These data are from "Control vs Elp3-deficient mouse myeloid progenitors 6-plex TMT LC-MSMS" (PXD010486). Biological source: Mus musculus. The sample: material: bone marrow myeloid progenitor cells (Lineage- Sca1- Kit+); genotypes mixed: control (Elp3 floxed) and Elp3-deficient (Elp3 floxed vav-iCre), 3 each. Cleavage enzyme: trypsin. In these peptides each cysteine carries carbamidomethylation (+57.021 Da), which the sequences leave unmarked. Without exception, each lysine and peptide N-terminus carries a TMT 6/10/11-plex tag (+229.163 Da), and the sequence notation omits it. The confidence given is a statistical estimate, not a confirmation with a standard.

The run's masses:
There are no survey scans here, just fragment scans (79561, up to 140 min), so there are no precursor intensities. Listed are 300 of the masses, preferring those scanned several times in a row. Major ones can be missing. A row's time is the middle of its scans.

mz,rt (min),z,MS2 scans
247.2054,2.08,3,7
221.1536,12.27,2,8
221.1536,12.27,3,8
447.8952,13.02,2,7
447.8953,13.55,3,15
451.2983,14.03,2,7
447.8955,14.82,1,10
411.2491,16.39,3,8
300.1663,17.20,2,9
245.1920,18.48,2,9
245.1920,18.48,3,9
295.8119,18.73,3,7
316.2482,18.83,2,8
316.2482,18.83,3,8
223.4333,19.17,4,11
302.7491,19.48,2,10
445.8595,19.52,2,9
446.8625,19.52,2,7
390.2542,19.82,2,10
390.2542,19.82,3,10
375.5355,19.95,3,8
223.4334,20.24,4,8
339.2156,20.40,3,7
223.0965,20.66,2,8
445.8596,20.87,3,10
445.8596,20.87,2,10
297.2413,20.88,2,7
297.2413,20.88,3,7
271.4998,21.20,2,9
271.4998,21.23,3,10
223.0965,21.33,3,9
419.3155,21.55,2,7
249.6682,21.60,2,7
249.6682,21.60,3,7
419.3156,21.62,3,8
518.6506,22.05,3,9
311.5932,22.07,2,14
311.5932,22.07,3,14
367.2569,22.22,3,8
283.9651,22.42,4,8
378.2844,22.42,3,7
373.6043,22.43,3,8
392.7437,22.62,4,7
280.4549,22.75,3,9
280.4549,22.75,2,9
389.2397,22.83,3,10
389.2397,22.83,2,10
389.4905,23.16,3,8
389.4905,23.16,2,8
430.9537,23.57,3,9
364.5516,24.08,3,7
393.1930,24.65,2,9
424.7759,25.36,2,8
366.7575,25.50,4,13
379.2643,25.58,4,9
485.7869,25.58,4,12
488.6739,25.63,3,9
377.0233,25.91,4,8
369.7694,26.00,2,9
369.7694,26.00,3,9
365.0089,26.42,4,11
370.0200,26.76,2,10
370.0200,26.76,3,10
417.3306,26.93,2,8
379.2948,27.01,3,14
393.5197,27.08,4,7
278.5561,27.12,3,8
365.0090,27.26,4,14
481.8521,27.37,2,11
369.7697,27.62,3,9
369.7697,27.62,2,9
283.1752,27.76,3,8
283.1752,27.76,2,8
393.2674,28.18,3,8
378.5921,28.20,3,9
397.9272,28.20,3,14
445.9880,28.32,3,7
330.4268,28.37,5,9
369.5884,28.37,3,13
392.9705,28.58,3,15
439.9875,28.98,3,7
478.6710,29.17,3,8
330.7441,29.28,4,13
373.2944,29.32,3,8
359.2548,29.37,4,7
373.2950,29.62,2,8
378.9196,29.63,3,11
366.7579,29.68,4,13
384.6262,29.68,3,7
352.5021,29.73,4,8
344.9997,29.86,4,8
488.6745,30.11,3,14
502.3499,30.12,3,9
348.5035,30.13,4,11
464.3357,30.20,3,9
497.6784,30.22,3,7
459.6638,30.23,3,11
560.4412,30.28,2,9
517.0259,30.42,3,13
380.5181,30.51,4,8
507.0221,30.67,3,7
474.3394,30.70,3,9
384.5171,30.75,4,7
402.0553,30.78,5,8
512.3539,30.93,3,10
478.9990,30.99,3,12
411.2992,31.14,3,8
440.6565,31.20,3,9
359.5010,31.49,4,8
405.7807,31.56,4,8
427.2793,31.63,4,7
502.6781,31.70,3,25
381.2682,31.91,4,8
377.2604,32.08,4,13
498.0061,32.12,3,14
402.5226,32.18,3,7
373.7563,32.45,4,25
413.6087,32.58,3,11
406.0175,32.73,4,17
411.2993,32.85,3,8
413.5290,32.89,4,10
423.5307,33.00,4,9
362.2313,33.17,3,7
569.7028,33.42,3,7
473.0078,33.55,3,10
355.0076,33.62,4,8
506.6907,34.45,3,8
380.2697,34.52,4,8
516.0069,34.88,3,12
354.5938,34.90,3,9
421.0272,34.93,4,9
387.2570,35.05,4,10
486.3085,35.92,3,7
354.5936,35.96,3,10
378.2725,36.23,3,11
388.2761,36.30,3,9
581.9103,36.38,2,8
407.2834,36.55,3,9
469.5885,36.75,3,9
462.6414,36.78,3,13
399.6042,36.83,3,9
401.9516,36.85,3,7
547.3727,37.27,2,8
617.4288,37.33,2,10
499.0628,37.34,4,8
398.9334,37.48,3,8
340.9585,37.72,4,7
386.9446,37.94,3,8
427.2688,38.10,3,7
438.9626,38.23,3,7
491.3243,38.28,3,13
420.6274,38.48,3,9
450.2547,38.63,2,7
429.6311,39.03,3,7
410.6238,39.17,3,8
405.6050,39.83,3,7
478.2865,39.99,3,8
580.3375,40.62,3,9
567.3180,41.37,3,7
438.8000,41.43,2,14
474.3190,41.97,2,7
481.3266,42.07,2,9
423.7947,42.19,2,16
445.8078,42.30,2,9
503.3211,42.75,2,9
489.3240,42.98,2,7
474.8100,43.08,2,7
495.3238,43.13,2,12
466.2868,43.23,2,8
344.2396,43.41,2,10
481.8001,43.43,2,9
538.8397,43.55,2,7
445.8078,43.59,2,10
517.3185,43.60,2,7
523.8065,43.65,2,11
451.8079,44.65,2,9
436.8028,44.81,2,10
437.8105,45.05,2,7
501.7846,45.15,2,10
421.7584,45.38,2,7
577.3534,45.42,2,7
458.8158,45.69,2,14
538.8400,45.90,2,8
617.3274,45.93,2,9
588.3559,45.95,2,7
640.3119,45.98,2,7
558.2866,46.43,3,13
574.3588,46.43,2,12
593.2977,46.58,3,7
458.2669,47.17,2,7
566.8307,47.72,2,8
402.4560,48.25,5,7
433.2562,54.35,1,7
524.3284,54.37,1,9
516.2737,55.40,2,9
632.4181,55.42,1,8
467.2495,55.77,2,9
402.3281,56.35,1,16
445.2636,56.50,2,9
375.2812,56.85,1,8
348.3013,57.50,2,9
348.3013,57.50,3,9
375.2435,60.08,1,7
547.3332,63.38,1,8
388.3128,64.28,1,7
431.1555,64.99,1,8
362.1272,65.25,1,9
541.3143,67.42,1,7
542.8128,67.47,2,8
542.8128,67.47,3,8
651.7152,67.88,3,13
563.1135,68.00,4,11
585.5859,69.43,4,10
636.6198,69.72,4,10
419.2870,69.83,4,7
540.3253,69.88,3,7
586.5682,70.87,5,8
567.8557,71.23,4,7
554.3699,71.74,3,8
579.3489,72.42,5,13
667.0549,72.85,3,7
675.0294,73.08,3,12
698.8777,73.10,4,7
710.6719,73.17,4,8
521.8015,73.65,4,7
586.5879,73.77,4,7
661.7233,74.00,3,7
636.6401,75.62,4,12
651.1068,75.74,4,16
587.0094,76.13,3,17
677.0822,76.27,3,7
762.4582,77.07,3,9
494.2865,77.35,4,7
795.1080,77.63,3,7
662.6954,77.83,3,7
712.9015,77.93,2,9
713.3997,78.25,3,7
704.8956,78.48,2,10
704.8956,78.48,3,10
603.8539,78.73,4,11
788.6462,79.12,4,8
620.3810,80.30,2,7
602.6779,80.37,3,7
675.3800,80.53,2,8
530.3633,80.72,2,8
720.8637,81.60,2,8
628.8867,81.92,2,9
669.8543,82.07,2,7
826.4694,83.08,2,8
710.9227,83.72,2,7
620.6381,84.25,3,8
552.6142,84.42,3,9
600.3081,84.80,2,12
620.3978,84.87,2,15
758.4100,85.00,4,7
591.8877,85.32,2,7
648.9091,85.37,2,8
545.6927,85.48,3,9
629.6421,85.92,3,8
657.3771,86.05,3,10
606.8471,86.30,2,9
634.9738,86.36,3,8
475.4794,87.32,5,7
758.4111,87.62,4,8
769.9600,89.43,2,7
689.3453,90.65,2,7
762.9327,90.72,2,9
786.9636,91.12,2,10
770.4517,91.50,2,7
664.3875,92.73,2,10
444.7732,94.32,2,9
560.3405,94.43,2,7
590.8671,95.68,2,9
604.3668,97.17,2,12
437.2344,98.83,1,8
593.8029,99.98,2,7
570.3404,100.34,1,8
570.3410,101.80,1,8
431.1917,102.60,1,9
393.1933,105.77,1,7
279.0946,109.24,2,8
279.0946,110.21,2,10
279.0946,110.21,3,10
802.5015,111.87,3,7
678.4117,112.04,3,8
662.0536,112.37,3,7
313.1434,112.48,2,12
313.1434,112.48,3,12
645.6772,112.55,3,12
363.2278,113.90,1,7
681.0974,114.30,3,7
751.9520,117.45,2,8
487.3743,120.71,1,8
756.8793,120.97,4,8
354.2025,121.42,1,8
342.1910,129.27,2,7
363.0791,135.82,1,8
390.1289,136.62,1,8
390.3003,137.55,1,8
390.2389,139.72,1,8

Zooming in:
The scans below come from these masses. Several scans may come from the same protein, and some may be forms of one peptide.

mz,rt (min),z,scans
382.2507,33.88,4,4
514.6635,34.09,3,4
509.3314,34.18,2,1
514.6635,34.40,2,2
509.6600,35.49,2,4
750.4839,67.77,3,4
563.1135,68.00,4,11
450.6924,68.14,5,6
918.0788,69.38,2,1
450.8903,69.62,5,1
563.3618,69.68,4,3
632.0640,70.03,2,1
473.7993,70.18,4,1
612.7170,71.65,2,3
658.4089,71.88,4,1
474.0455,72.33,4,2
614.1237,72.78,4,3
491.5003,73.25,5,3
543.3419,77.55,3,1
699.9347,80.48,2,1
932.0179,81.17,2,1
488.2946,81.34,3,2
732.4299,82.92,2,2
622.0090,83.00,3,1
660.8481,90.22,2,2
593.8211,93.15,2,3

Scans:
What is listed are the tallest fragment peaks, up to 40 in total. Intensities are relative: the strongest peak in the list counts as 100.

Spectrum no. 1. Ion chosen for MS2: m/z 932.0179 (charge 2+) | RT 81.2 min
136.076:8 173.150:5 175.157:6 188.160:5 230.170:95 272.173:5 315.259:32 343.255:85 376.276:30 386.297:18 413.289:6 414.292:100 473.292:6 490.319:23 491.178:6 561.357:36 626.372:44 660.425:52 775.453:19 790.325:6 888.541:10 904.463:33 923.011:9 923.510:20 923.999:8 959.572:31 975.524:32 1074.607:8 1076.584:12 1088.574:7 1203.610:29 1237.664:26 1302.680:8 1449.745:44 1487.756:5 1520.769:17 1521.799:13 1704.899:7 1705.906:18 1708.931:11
Interpretation: LAPDYDALDVANK 0.99
Matched peaks: 376.276 = y1 +K, 490.319 = y2 +N, 561.357 = y3 +A, 660.425 = y4 +V, 775.453 = y5 +D, 888.541 = y6 +L, 959.572 = y7 +A, 1074.607 = y8 +D, 1237.664 = y9 +Y, 1449.745 = y11 +PD, 1520.769 = y12 +A, 343.255 = b1 +L, 414.292 = b2 +A, 626.372 = b4 +PD, 904.463 = b6 +YD, 1088.574 = b8 +AL, 1203.610 = b9 +D, 1302.680 = b10 +V, 1487.756 = b12 +AN, 473.292 = y2-NH3, 315.259 = a1, 386.297 = a2, 923.011 = precursor-H2O++, 923.510 = precursor-NH3++, 491.178 = int PDYD, 136.076 = immonium Y, 230.170 = intact tag

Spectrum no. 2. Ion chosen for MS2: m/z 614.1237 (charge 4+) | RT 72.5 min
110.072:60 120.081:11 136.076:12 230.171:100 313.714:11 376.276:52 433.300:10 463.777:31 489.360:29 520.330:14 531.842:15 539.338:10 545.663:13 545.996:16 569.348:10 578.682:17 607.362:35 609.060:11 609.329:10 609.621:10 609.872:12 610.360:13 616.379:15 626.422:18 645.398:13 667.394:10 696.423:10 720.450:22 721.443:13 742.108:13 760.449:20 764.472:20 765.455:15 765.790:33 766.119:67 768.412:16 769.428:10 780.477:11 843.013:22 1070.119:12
Interpretation: HKSDFGKFVLSSGK 0.99
Matched peaks: 376.276 = y1 +K, 433.300 = y2 +G, 520.330 = y3 +S, 607.362 = y4 +S, 720.450 = y5 +L, 764.472 = y10++, 696.423 = y13+++ +KSD, 463.777 = b4++, 545.663 = b8+++, 578.682 = b9+++ +V, 616.379 = b10+++ +L, 645.398 = b11+++ +S, 609.621 = precursor-H2O++++, 609.872 = precursor-NH3++++, 110.072 = immonium H, 120.081 = immonium F, 230.171 = intact tag, 545.996 = b8+++ M+1

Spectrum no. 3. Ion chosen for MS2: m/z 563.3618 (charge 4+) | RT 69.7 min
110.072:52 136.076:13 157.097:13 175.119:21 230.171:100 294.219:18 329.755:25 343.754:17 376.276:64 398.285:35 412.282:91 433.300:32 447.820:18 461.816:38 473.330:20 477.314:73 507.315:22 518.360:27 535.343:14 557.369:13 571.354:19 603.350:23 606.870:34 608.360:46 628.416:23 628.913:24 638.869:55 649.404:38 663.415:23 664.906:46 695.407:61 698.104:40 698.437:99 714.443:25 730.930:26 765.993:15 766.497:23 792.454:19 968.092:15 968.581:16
Interpretation: KVHVIFN(+0.98)YKGK 0.99
Matched peaks: 376.276 = y1 +K, 433.300 = y2 +G, 477.314 = y4++ +YK, 608.360 = y6++ +FN(+0.98), 664.906 = y7++ +I, 714.443 = y8++ +V, 294.219 = b1++ +K, 343.754 = b2++ +V, 412.282 = b3++ +H, 461.816 = b4++ +V, 518.360 = b5++ +I, 649.404 = b7++ +FN(+0.98), 730.930 = b8++ +Y, 110.072 = immonium H, 136.076 = immonium Y, 230.171 = intact tag

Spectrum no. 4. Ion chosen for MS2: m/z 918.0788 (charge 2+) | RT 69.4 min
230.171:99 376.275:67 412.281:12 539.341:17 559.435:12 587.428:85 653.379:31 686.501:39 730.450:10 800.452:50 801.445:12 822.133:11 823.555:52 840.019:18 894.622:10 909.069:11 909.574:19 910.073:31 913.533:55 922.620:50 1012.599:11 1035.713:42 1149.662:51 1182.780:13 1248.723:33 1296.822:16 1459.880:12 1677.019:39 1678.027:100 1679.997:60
Interpretation: KVHVIFNYK 0.99
Matched peaks: 376.275 = y1 +K, 539.341 = y2 +Y, 653.379 = y3 +N, 800.452 = y4 +F, 913.533 = y5 +I, 1012.599 = y6 +V, 1149.662 = y7 +H, 1248.723 = y8 +V, 587.428 = b1 +K, 686.501 = b2 +V, 823.555 = b3 +H, 922.620 = b4 +V, 1035.713 = b5 +I, 1182.780 = b6 +F, 1296.822 = b7 +N, 1459.880 = b8 +Y, 730.450 = b8++, 559.435 = a1, 909.069 = precursor-H2O++, 909.574 = precursor-NH3++, 230.171 = intact tag, 910.073 = precursor-NH3++ M+1

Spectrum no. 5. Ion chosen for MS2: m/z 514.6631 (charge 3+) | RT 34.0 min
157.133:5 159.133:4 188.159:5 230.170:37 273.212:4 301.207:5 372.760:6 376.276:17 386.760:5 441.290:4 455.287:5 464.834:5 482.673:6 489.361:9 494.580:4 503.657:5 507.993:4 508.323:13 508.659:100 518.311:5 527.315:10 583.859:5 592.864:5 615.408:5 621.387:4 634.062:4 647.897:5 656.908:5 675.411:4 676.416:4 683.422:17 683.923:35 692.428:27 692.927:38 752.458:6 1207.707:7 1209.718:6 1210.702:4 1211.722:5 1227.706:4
Interpretation: not identified

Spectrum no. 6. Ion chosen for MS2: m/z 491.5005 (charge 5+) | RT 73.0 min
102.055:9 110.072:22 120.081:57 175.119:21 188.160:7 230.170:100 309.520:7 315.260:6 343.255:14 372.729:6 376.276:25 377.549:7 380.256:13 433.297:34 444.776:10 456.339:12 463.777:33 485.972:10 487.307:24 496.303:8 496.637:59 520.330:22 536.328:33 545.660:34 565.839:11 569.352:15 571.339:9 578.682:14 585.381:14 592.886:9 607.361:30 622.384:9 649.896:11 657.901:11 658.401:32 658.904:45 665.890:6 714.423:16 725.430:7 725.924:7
Same neutral mass as scan 2, in a different charge state. Recurring here: that scan's b4++, b8+++, b9+++, y1, y2, y3 and y4.
Interpretation: HKSDFGKFVLSSGK 0.99
Matched peaks: 376.276 = y1 +K, 433.297 = y2 +G, 520.330 = y3 +S, 607.361 = y4 +S, 463.777 = b4++, 309.520 = b4+++, 377.549 = b6+++ +FG, 496.637 = b7+++ +K, 545.660 = b8+++ +F, 578.682 = b9+++ +V, 110.072 = immonium H, 120.081 = immonium F, 230.170 = intact tag

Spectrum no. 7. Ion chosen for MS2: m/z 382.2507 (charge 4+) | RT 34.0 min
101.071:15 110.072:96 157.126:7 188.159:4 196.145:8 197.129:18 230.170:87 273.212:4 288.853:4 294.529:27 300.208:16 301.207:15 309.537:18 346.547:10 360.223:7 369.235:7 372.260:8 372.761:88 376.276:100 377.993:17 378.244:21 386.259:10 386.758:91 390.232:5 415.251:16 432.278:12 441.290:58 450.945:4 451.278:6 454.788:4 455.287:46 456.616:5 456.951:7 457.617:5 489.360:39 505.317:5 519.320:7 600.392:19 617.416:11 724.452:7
Interpretation: ANKHQIK 0.99
Matched peaks: 376.276 = y1 +K, 489.360 = y2 +I, 617.416 = y3 +Q, 301.207 = b1 +A, 415.251 = b2 +N, 386.758 = b3++ +K, 455.287 = b4++ +H, 519.320 = b5++ +Q, 346.547 = b5+++, 600.392 = y3-NH3, 378.244 = b3-NH3++, 273.212 = a1, 377.993 = precursor-NH3++++, 101.071 = immonium Q, 110.072 = immonium H, 230.170 = intact tag

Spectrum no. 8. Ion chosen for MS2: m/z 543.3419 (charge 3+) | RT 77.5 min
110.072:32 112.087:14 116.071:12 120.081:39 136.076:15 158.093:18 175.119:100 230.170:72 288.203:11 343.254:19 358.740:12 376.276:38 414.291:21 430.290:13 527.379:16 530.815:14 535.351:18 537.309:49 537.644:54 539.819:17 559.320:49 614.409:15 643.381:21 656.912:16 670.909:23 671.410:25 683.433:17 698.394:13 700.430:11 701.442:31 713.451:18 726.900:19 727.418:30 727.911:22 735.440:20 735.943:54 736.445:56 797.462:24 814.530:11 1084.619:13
Interpretation: LAISSIVRPSSIR 0.99
Matched peaks: 175.119 = y1 +R, 288.203 = y2 +I, 559.320 = y5 +PSS, 643.381 = y12++, 343.254 = b1 +L, 414.291 = b2 +A, 527.379 = b3 +I, 614.409 = b4 +S, 701.442 = b5 +S, 814.530 = b6 +I, 535.351 = b8++ +VR, 670.909 = b11++ +PSS, 158.093 = y1-NH3, 698.394 = y6-NH3, 797.462 = y7-NH3, 1084.619 = y10-NH3, 683.433 = b5-H2O, 112.087 = immonium R-NH3, 230.170 = intact tag, 671.410 = b11++ M+1

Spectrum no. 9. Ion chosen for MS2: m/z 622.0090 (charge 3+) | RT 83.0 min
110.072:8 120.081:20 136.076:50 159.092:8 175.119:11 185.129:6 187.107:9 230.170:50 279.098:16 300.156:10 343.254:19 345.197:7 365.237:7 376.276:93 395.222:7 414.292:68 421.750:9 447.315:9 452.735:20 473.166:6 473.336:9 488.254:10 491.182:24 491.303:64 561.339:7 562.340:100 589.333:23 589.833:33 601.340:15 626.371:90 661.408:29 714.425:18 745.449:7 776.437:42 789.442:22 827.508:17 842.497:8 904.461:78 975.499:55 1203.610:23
Against scan 1, this peptide measures about 0.98 Da heavier. The peaks in common include scan 1's b1, b2, b4, b6, b9 and y1. Moved by the same mass: that scan's y2 to 491.303, y3 to 562.340, y4 to 661.408, y5 to 776.437.
Interpretation: LAPDYDALDVAN(+0.98)K 0.99
Matched peaks: 376.276 = y1 +K, 491.303 = y2 +N(+0.98), 562.340 = y3 +A, 661.408 = y4 +V, 776.437 = y5 +D, 343.254 = b1 +L, 414.292 = b2 +A, 626.371 = b4 +PD, 789.442 = b5 +Y, 904.461 = b6 +D, 975.499 = b7 +A, 1203.610 = b9 +LD, 185.129 = int AL, 279.098 = int DY, 300.156 = int DAL, 136.076 = immonium Y, 230.170 = intact tag

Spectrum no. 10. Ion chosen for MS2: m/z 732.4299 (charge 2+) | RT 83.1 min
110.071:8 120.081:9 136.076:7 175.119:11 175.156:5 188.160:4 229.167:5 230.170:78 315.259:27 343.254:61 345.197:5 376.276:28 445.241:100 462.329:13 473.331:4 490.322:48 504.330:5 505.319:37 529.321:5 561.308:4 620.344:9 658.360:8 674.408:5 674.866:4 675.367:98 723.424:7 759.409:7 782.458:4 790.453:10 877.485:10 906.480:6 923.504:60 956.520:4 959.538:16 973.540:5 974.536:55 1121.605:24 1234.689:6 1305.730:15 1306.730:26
Interpretation: LFPSGLDQ(+0.98)K 0.99
Matched peaks: 376.276 = y1 +K, 505.319 = y2 +Q(+0.98), 620.344 = y3 +D, 790.453 = y5 +GL, 877.485 = y6 +S, 974.536 = y7 +P, 1121.605 = y8 +F, 561.308 = y8++, 343.254 = b1 +L, 490.322 = b2 +F, 674.408 = b4 +PS, 959.538 = b7 +GLD, 956.520 = y7-H2O, 315.259 = a1, 462.329 = a2, 723.424 = precursor-H2O++, 120.081 = immonium F, 230.170 = intact tag

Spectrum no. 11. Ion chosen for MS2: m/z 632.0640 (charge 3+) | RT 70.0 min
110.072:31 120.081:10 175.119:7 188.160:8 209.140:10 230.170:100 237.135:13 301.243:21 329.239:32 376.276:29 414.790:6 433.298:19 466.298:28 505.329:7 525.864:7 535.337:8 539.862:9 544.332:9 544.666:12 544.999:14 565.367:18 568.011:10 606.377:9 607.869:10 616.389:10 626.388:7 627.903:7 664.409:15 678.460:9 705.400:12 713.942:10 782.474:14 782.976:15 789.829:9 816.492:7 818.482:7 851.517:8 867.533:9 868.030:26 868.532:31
Interpretation: VHVIFNYKGK via the M+2 peak 0.99
Matched peaks: 376.276 = y1 +K, 433.298 = y2 +G, 607.869 = y6++, 664.409 = y7++ +I, 713.942 = y8++ +V, 782.474 = y9++ +H, 329.239 = b1 +V, 466.298 = b2 +H, 565.367 = b3 +V, 301.243 = a1, 110.072 = immonium H, 120.081 = immonium F, 230.170 = intact tag, 782.976 = y9++ M+1

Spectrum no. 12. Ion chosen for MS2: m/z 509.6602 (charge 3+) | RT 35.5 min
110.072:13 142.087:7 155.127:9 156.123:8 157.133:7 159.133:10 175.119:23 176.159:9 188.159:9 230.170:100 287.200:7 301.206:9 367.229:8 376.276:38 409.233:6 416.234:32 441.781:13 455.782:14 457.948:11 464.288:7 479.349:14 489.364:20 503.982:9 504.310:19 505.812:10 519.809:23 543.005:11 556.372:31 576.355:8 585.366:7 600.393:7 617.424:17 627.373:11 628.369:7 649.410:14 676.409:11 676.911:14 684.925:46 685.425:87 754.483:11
Compared with scan 7, the neutral mass is about 0.99 Da heavier. Recurring here: scan 7's b1, y1, y2 and y3. Shifted by that mass, divided by the ion's charge: that scan's b2 to 416.234, b4++ to 455.782, b5++ to 519.809.
Interpretation: AN(+0.98)KHQIK 0.99
Matched peaks: 376.276 = y1 +K, 489.364 = y2 +I, 617.424 = y3 +Q, 754.483 = y4 +H, 556.372 = y5++ +K, 301.206 = b1 +A, 416.234 = b2 +N(+0.98), 455.782 = b4++ +KH, 519.809 = b5++ +Q, 576.355 = b6++ +I, 600.393 = y3-NH3, 503.982 = precursor-NH3+++, 110.072 = immonium H, 230.170 = intact tag

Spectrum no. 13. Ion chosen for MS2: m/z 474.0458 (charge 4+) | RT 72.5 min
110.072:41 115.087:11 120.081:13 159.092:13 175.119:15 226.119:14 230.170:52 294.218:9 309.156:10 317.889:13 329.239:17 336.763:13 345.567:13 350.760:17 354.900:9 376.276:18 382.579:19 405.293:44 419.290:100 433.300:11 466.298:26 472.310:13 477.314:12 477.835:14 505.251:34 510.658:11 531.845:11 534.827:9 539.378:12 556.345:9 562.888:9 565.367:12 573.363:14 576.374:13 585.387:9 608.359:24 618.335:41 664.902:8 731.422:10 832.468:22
Compared with scan 3, this peptide measures about 357.26 Da lighter. Shared peaks include scan 3's y1, y2, y4++, y6++ and y7++.
Interpretation: VHVIFN(+0.98)YKGK 0.99
Matched peaks: 376.276 = y1 +K, 433.300 = y2 +G, 477.314 = y4++ +YK, 534.827 = y5++ +N(+0.98), 608.359 = y6++ +F, 664.902 = y7++ +I, 329.239 = b1 +V, 466.298 = b2 +H, 565.367 = b3 +V, 110.072 = immonium H, 120.081 = immonium F, 230.170 = intact tag

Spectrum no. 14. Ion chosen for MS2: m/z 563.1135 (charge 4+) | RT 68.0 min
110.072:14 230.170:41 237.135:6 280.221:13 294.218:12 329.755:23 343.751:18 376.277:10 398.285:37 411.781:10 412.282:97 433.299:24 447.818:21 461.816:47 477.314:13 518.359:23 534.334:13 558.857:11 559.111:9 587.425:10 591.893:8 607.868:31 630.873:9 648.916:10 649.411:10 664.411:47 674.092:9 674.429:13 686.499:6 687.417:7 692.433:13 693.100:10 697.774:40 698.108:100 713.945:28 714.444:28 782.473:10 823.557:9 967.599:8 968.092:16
Against scan 3, the neutral mass is about 0.99 Da lighter. Shared peaks include that scan's b1++, b2++, b3++, b4++, b5++, y1, y2 and y4++. Moved by the same mass, divided by the ion's charge: scan 3's b7++ to 648.916, y6++ to 607.868, y7++ to 664.411, y8++ to 713.945.
Interpretation: KVHVIFNYKGK 0.99
Matched peaks: 376.277 = y1 +K, 433.299 = y2 +G, 477.314 = y4++ +YK, 534.334 = y5++ +N, 607.868 = y6++ +F, 664.411 = y7++ +I, 713.945 = y8++ +V, 782.473 = y9++ +H, 587.425 = b1 +K, 294.218 = b1++, 686.499 = b2 +V, 343.751 = b2++, 823.557 = b3 +H, 412.282 = b3++, 461.816 = b4++ +V, 518.359 = b5++ +I, 591.893 = b6++ +F, 648.916 = b7++ +N, 558.857 = precursor-NH3++++, 237.135 = int VH, 110.072 = immonium H, 230.170 = intact tag, 559.111 = precursor-NH3++++ M+1, 649.411 = b7++ M+1, 714.444 = y8++ M+1

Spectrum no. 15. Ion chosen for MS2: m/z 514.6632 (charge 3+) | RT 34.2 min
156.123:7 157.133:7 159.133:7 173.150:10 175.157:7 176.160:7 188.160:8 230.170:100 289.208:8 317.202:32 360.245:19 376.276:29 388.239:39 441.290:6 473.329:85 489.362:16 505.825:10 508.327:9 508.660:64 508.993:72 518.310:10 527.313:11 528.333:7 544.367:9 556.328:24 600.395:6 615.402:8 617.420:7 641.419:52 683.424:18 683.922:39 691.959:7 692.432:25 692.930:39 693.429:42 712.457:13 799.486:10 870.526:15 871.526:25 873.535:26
Interpretation: unidentified

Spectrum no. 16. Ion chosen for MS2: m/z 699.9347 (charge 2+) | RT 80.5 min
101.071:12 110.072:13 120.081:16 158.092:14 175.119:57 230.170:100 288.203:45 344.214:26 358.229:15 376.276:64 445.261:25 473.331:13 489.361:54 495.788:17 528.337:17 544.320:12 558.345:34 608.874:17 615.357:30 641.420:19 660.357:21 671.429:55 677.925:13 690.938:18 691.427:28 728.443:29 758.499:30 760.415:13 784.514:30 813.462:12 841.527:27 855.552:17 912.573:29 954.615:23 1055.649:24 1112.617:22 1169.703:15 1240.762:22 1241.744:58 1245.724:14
Interpretation: NTLLIAGLQAR 0.99
Matched peaks: 175.119 = y1 +R, 544.320 = y5, 615.357 = y6 +A, 728.443 = y7 +I, 841.527 = y8 +L, 954.615 = y9 +L, 1055.649 = y10 +T, 528.337 = y10++, 344.214 = b1 +N, 445.261 = b2 +T, 558.345 = b3 +L, 671.429 = b4 +L, 784.514 = b5 +I, 855.552 = b6 +A, 912.573 = b7 +G, 158.092 = y1-NH3, 691.427 = precursor-NH3++, 101.071 = immonium Q, 230.170 = intact tag

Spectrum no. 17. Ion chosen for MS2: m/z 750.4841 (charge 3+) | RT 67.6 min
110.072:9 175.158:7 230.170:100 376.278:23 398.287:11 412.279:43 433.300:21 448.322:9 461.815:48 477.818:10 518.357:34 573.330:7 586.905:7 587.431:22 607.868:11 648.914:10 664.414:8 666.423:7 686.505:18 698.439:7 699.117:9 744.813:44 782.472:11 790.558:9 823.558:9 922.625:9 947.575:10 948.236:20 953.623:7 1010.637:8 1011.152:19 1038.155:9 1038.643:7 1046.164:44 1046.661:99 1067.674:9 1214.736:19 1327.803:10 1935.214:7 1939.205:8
The same neutral mass as scan 14, in a different charge state and at about the same time. Recurring here: scan 14's b4++, b5++, b7++, y1, y2, y6++, y7++ and y9++.
Interpretation: KVHVIFNYKGK 0.99
Matched peaks: 376.278 = y1 +K, 433.300 = y2 +G, 790.558 = y3 +K, 953.623 = y4 +Y, 1067.674 = y5 +N, 1214.736 = y6 +F, 607.868 = y6++, 1327.803 = y7 +I, 664.414 = y7++, 782.472 = y9++ +HV, 587.431 = b1 +K, 686.505 = b2 +V, 823.558 = b3 +H, 412.279 = b3++, 922.625 = b4 +V, 461.815 = b4++, 518.357 = b5++ +I, 648.914 = b7++ +FN, 744.813 = precursor-NH3+++, 110.072 = immonium H, 230.170 = intact tag

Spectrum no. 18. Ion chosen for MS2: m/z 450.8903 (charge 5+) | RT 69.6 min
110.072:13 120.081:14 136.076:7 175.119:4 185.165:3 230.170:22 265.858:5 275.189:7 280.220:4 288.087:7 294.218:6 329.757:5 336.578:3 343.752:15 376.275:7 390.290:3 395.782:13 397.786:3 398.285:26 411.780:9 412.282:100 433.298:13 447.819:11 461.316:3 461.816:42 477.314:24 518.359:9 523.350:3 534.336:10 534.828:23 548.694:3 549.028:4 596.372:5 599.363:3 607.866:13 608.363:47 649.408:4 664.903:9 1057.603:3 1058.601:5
Same neutral mass as scan 3, in a different charge state and at about the same time. The peaks in common include that scan's b4++, b5++, b7++, y1, y2, y4++, y6++ and y7++.
Interpretation: KVHVIFN(+0.98)YKGK 0.95
Matched peaks: 376.275 = y1 +K, 433.298 = y2 +G, 395.782 = y3++ +K, 477.314 = y4++ +Y, 534.828 = y5++ +N(+0.98), 608.363 = y6++ +F, 664.903 = y7++ +I, 294.218 = b1++ +K, 343.752 = b2++ +V, 412.282 = b3++ +H, 275.189 = b3+++, 461.816 = b4++ +V, 518.359 = b5++ +I, 649.408 = b7++ +FN(+0.98), 110.072 = immonium H, 120.081 = immonium F, 136.076 = immonium Y, 230.170 = intact tag

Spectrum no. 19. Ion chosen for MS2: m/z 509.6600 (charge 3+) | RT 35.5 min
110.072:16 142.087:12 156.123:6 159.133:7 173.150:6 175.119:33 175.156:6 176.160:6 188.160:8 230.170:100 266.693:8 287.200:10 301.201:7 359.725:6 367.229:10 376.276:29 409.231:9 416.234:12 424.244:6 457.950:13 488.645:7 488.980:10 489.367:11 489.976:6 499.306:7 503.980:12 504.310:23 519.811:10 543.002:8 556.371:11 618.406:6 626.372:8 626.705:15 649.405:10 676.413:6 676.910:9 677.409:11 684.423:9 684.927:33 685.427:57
Same precursor as scan 12 and at about the same time. Recurring here: scan 12's b2, b5++, y1, y2 and y5++.
Interpretation: AN(+0.98)KHQIK 0.90
Matched peaks: 376.276 = y1 +K, 489.367 = y2 +I, 556.371 = y5++ +KHQ, 416.234 = b2 +AN(+0.98), 519.811 = b5++ +KHQ, 503.980 = precursor-NH3+++, 110.072 = immonium H, 230.170 = intact tag

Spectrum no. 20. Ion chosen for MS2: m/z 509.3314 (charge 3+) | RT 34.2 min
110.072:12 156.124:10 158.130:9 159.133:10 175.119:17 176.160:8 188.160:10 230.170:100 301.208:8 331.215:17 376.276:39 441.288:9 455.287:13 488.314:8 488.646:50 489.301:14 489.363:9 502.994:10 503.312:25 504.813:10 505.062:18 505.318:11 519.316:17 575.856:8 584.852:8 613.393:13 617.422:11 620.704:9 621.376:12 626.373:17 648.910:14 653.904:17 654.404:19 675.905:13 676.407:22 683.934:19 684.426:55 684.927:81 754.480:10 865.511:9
The same neutral mass as scan 7, at another charge and at about the same time. The peaks in common include scan 7's b1, b4++, b5++, y1, y2 and y3.
Interpretation: ANKHQIK 0.99
Matched peaks: 376.276 = y1 +K, 489.363 = y2 +I, 617.422 = y3 +Q, 754.480 = y4 +H, 613.393 = y6++ +NK, 301.208 = b1 +A, 455.287 = b4++ +NKH, 519.316 = b5++ +Q, 575.856 = b6++ +I, 110.072 = immonium H, 230.170 = intact tag

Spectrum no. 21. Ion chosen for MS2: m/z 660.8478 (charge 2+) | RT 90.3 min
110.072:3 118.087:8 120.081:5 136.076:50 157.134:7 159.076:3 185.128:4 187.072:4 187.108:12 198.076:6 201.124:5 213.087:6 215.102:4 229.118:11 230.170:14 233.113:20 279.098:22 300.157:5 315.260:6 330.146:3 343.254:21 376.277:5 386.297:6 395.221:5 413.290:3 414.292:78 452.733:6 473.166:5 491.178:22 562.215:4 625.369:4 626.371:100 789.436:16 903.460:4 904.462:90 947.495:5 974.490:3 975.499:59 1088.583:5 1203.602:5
Against scan 1, the neutral mass is about 542.34 Da lighter. Shared peaks include scan 1's b1, b2, b4, b6, b8 and b9. Shifted by that mass: that scan's y4 to 118.087 (y1 here), y5 to 233.113 (y2 here).
Interpretation: LAPDYDALDV 0.99
Matched peaks: 118.087 = y1 +V, 233.113 = y2 +D, 343.254 = b1 +L, 414.292 = b2 +A, 626.371 = b4 +PD, 789.436 = b5 +Y, 904.462 = b6 +D, 975.499 = b7 +A, 1088.583 = b8 +L, 1203.602 = b9 +D, 215.102 = y2-H2O, 315.260 = a1, 386.297 = a2, 157.134 = int AL-CO, 159.076 = int DA-CO, 185.128 = int AL, 187.072 = int DA, 201.124 = int LD-CO, 213.087 = int PD, 229.118 = int LD, 279.098 = int DY, 300.157 = int DAL, 491.178 = int PDYD, 562.215 = int PDYDA, 136.076 = immonium Y, 230.170 = intact tag

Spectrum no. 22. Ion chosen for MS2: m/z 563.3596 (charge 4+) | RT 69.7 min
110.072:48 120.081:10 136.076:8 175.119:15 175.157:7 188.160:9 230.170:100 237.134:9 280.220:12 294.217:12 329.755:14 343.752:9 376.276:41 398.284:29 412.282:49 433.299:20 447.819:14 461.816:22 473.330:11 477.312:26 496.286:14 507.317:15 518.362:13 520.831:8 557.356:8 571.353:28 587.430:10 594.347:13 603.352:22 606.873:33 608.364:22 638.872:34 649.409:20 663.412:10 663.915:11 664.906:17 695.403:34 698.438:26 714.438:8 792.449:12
Same neutral mass as scan 18, in a different charge state and at about the same time. Recurring here: scan 18's b4++, b5++, b7++, y1, y2, y4++, y6++ and y7++.
Interpretation: KVHVIFN(+0.98)YKGK 0.98
Matched peaks: 376.276 = y1 +K, 433.299 = y2 +G, 477.312 = y4++ +YK, 608.364 = y6++ +FN(+0.98), 664.906 = y7++ +I, 714.438 = y8++ +V, 587.430 = b1 +K, 294.217 = b1++, 343.752 = b2++ +V, 412.282 = b3++ +H, 461.816 = b4++ +V, 518.362 = b5++ +I, 649.409 = b7++ +FN(+0.98), 237.134 = int VH, 110.072 = immonium H, 120.081 = immonium F, 136.076 = immonium Y, 230.170 = intact tag

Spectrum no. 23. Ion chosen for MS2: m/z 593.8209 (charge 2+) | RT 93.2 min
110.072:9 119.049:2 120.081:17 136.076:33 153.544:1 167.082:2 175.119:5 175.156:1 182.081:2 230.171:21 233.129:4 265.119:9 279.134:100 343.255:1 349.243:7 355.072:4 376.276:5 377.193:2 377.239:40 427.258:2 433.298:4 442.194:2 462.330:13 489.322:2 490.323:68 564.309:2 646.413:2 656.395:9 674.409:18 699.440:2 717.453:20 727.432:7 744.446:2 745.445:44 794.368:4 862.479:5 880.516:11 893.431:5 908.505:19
Interpretation: FIPSAYPY 0.99
Matched peaks: 182.081 = y1 +Y, 279.134 = y2 +P, 442.194 = y3 +Y, 377.239 = b1 +F, 490.323 = b2 +I, 674.409 = b4 +PS, 745.445 = b5 +A, 908.505 = b6 +Y, 656.395 = b4-H2O, 727.432 = b5-H2O, 349.243 = a1, 462.330 = a2, 646.413 = a4, 717.453 = a5, 880.516 = a6, 120.081 = immonium F, 136.076 = immonium Y, 230.171 = intact tag

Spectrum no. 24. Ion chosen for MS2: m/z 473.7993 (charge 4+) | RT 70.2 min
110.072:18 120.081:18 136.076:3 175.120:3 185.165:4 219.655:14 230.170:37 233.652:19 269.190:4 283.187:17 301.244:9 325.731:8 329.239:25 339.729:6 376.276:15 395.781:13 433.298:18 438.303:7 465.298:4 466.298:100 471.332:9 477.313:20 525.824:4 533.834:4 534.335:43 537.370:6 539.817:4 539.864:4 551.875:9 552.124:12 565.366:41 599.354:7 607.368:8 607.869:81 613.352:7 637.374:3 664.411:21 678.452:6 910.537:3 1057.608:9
Compared with scan 13, the neutral mass is about 0.99 Da lighter. Shared peaks include scan 13's b1, b2, b3, y1, y2 and y4++. Shifted by that mass, divided by the ion's charge: scan 13's y5++ to 534.335, y6++ to 607.869, y7++ to 664.411.
Interpretation: VHVIFNYKGK 0.99
Matched peaks: 376.276 = y1 +K, 433.298 = y2 +G, 395.781 = y3++ +K, 477.313 = y4++ +Y, 534.335 = y5++ +N, 607.869 = y6++ +F, 664.411 = y7++ +I, 329.239 = b1 +V, 466.298 = b2 +H, 233.652 = b2++, 565.366 = b3 +V, 283.187 = b3++, 678.452 = b4 +I, 339.729 = b4++, 525.824 = y5-NH3++, 599.354 = y6-NH3++, 301.244 = a1, 438.303 = a2, 537.370 = a3, 110.072 = immonium H, 120.081 = immonium F, 136.076 = immonium Y, 230.170 = intact tag

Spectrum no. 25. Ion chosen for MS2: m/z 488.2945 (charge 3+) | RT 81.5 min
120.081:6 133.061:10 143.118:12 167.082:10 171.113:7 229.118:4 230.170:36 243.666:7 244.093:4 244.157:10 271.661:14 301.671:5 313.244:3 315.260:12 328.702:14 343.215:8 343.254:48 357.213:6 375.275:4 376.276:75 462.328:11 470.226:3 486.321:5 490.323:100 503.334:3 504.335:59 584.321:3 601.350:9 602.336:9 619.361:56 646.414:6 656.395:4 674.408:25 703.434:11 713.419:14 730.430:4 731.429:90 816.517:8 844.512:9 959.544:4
Compared with scan 10, this peptide measures about 0.98 Da lighter. Recurring here: scan 10's b1, b2, b4, b7 and y1. Moved by the same mass: that scan's y2 to 504.335, y3 to 619.361.
Interpretation: LFPSGLDQK 0.99
Matched peaks: 376.276 = y1 +K, 504.335 = y2 +Q, 619.361 = y3 +D, 343.254 = b1 +L, 490.323 = b2 +F, 674.408 = b4 +PS, 731.429 = b5 +G, 844.512 = b6 +L, 959.544 = b7 +D, 486.321 = y2-H2O, 244.157 = y2-NH3++, 601.350 = y3-H2O, 602.336 = y3-NH3, 301.671 = y3-NH3++, 656.395 = b4-H2O, 713.419 = b5-H2O, 315.260 = a1, 462.328 = a2, 646.414 = a4, 703.434 = a5, 816.517 = a6, 143.118 = int GL-CO, 171.113 = int GL, 229.118 = int LD, 244.093 = int DQ, 470.226 = int PSGLD, 120.081 = immonium F, 230.170 = intact tag

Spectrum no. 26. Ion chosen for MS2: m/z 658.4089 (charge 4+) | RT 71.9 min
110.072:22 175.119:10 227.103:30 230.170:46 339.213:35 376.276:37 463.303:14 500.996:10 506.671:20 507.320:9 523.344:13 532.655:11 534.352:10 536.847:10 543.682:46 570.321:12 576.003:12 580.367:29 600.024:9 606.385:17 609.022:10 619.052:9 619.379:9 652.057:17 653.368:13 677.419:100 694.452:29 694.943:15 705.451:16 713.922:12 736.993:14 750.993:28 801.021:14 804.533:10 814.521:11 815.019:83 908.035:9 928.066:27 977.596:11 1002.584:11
Interpretation: KKVETNLQPEVPGFK 0.99
Matched peaks: 376.276 = y1 +K, 523.344 = y2 +F, 580.367 = y3 +G, 677.419 = y4 +P, 339.213 = y4++, 1002.584 = y7 +PEV, 694.452 = b6++, 463.303 = b6+++, 750.993 = b7++ +L, 500.996 = b7+++, 815.019 = b8++ +Q, 543.682 = b8+++, 928.066 = b10++ +PE, 619.052 = b10+++, 977.596 = b11++ +V, 227.103 = int PE, 230.170 = intact tag

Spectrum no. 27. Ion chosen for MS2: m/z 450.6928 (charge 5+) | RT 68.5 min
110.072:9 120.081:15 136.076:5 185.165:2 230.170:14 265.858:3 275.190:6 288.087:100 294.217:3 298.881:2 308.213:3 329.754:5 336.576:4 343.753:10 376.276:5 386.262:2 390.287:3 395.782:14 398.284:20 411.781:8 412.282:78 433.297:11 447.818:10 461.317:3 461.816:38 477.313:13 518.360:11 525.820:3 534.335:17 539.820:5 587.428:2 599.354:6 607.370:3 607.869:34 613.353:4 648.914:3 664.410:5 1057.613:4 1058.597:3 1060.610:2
Same neutral mass as scan 14, at another charge. Shared peaks include that scan's b5++, b7++, y1, y2, y4++, y5++, y6++ and y7++.
Interpretation: KVHVIFNYKGK 0.99
Matched peaks: 376.276 = y1 +K, 433.297 = y2 +G, 395.782 = y3++ +K, 477.313 = y4++ +Y, 534.335 = y5++ +N, 607.869 = y6++ +F, 664.410 = y7++ +I, 587.428 = b1 +K, 294.217 = b1++, 343.753 = b2++ +V, 412.282 = b3++ +H, 275.190 = b3+++, 461.816 = b4++ +V, 308.213 = b4+++, 518.360 = b5++ +I, 648.914 = b7++ +FN, 525.820 = y5-NH3++, 599.354 = y6-NH3++, 110.072 = immonium H, 120.081 = immonium F, 136.076 = immonium Y, 230.170 = intact tag

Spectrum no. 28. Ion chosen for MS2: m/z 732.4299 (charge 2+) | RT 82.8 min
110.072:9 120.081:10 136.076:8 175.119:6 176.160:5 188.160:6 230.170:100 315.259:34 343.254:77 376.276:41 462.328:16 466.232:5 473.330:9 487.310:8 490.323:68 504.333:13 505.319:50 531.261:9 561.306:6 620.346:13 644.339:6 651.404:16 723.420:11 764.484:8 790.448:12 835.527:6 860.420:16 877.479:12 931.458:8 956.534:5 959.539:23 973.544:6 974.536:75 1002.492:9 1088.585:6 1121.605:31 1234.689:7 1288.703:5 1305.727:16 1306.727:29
The same precursor as scan 10 and at about the same time. The peaks in common include that scan's y1, y2, y3, y5, y6, y7, y8 and y8++.
Interpretation: LFPSGLDQ(+0.98)K 0.99
Matched peaks: 376.276 = y1 +K, 505.319 = y2 +Q(+0.98), 620.346 = y3 +D, 790.448 = y5 +GL, 877.479 = y6 +S, 974.536 = y7 +P, 1121.605 = y8 +F, 561.306 = y8++, 343.254 = b1 +L, 490.323 = b2 +F, 959.539 = b7, 1088.585 = b8 +Q(+0.98), 487.310 = y2-H2O, 956.534 = y7-H2O, 315.259 = a1, 462.328 = a2, 723.420 = precursor-H2O++, 120.081 = immonium F, 230.170 = intact tag

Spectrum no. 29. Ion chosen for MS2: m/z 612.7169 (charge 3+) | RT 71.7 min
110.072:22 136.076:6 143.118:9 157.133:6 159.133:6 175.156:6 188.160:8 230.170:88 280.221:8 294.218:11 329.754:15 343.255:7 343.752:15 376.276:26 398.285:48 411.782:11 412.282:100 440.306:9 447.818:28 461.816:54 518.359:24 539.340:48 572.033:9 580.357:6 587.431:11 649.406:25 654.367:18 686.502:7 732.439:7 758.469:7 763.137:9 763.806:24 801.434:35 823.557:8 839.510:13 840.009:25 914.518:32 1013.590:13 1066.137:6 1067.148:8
Compared with scan 4, this peptide measures about 0.99 Da heavier. Shared peaks include scan 4's b1, b2, b3, y1 and y2. Moved by the same mass: scan 4's y3 to 654.367, y4 to 801.434, y5 to 914.518, y6 to 1013.590.
Interpretation: KVHVIFN(+0.98)YK 0.99
Matched peaks: 376.276 = y1 +K, 539.340 = y2 +Y, 654.367 = y3 +N(+0.98), 801.434 = y4 +F, 914.518 = y5 +I, 1013.590 = y6 +V, 587.431 = b1 +K, 294.218 = b1++, 686.502 = b2 +V, 343.752 = b2++, 823.557 = b3 +H, 412.282 = b3++, 461.816 = b4++ +V, 518.359 = b5++ +I, 649.406 = b7++ +FN(+0.98), 110.072 = immonium H, 136.076 = immonium Y, 230.170 = intact tag

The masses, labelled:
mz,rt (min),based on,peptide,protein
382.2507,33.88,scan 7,ANKHQIK,Rpl23a
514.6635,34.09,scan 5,unknown,-
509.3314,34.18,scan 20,ANKHQIK,Rpl23a
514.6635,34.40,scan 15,unknown,-
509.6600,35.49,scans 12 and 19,AN(+0.98)KHQIK,Rpl23a
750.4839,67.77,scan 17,KVHVIFNYKGK,Calr
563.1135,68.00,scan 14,KVHVIFNYKGK,Calr
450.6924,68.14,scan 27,KVHVIFNYKGK,Calr
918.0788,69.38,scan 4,KVHVIFNYK,Calr
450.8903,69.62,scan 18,KVHVIFN(+0.98)YKGK,Calr
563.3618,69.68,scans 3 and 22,KVHVIFN(+0.98)YKGK,Calr
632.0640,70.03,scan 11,VHVIFNYKGK via the M+2 peak,Calr
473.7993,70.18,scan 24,VHVIFNYKGK,Calr
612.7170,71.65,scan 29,KVHVIFN(+0.98)YK,Calr
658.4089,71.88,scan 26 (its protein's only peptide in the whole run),KKVETNLQPEVPGFK,Nol11 (rests on one peptide)
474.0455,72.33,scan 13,VHVIFN(+0.98)YKGK,Calr
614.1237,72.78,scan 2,HKSDFGKFVLSSGK,Calr
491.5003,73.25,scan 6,HKSDFGKFVLSSGK,Calr
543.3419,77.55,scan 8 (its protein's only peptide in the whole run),LAISSIVRPSSIR,Tamm41 (rests on one peptide)
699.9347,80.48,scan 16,NTLLIAGLQAR,Ddost
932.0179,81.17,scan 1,LAPDYDALDVANK,Rpl23a
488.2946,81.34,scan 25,LFPSGLDQK,Calr
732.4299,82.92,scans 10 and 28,LFPSGLDQ(+0.98)K,Calr
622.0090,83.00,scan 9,LAPDYDALDVAN(+0.98)K,Rpl23a
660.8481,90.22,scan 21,LAPDYDALDV,Rpl23a
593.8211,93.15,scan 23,FIPSAYPY,Ddost

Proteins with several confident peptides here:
- Scans 1, 7, 9, 12, 19, 20 and 21: 3 peptides of Large ribosomal subunit protein uL23 (Rpl23a, P62751). These scans cover residues 104-110 and 140-152 of its 156 residues.
- Scans 2, 3, 4, 6, 10, 11, 13, 14, 17, 18, 22, 24, 25, 27, 28 and 29: 5 peptides of Calreticulin (Calr, P14211). These scans cover residues 42-55, 112-120 and 143-153 of its 416 residues.
- Scans 16 and 23: 2 peptides of Dolichyl-diphosphooligosaccharide--protein glycosyltransferase 48 kDa subunit (Ddost, O54734). These scans cover residues 225-235 and 406-413 of its 441 residues.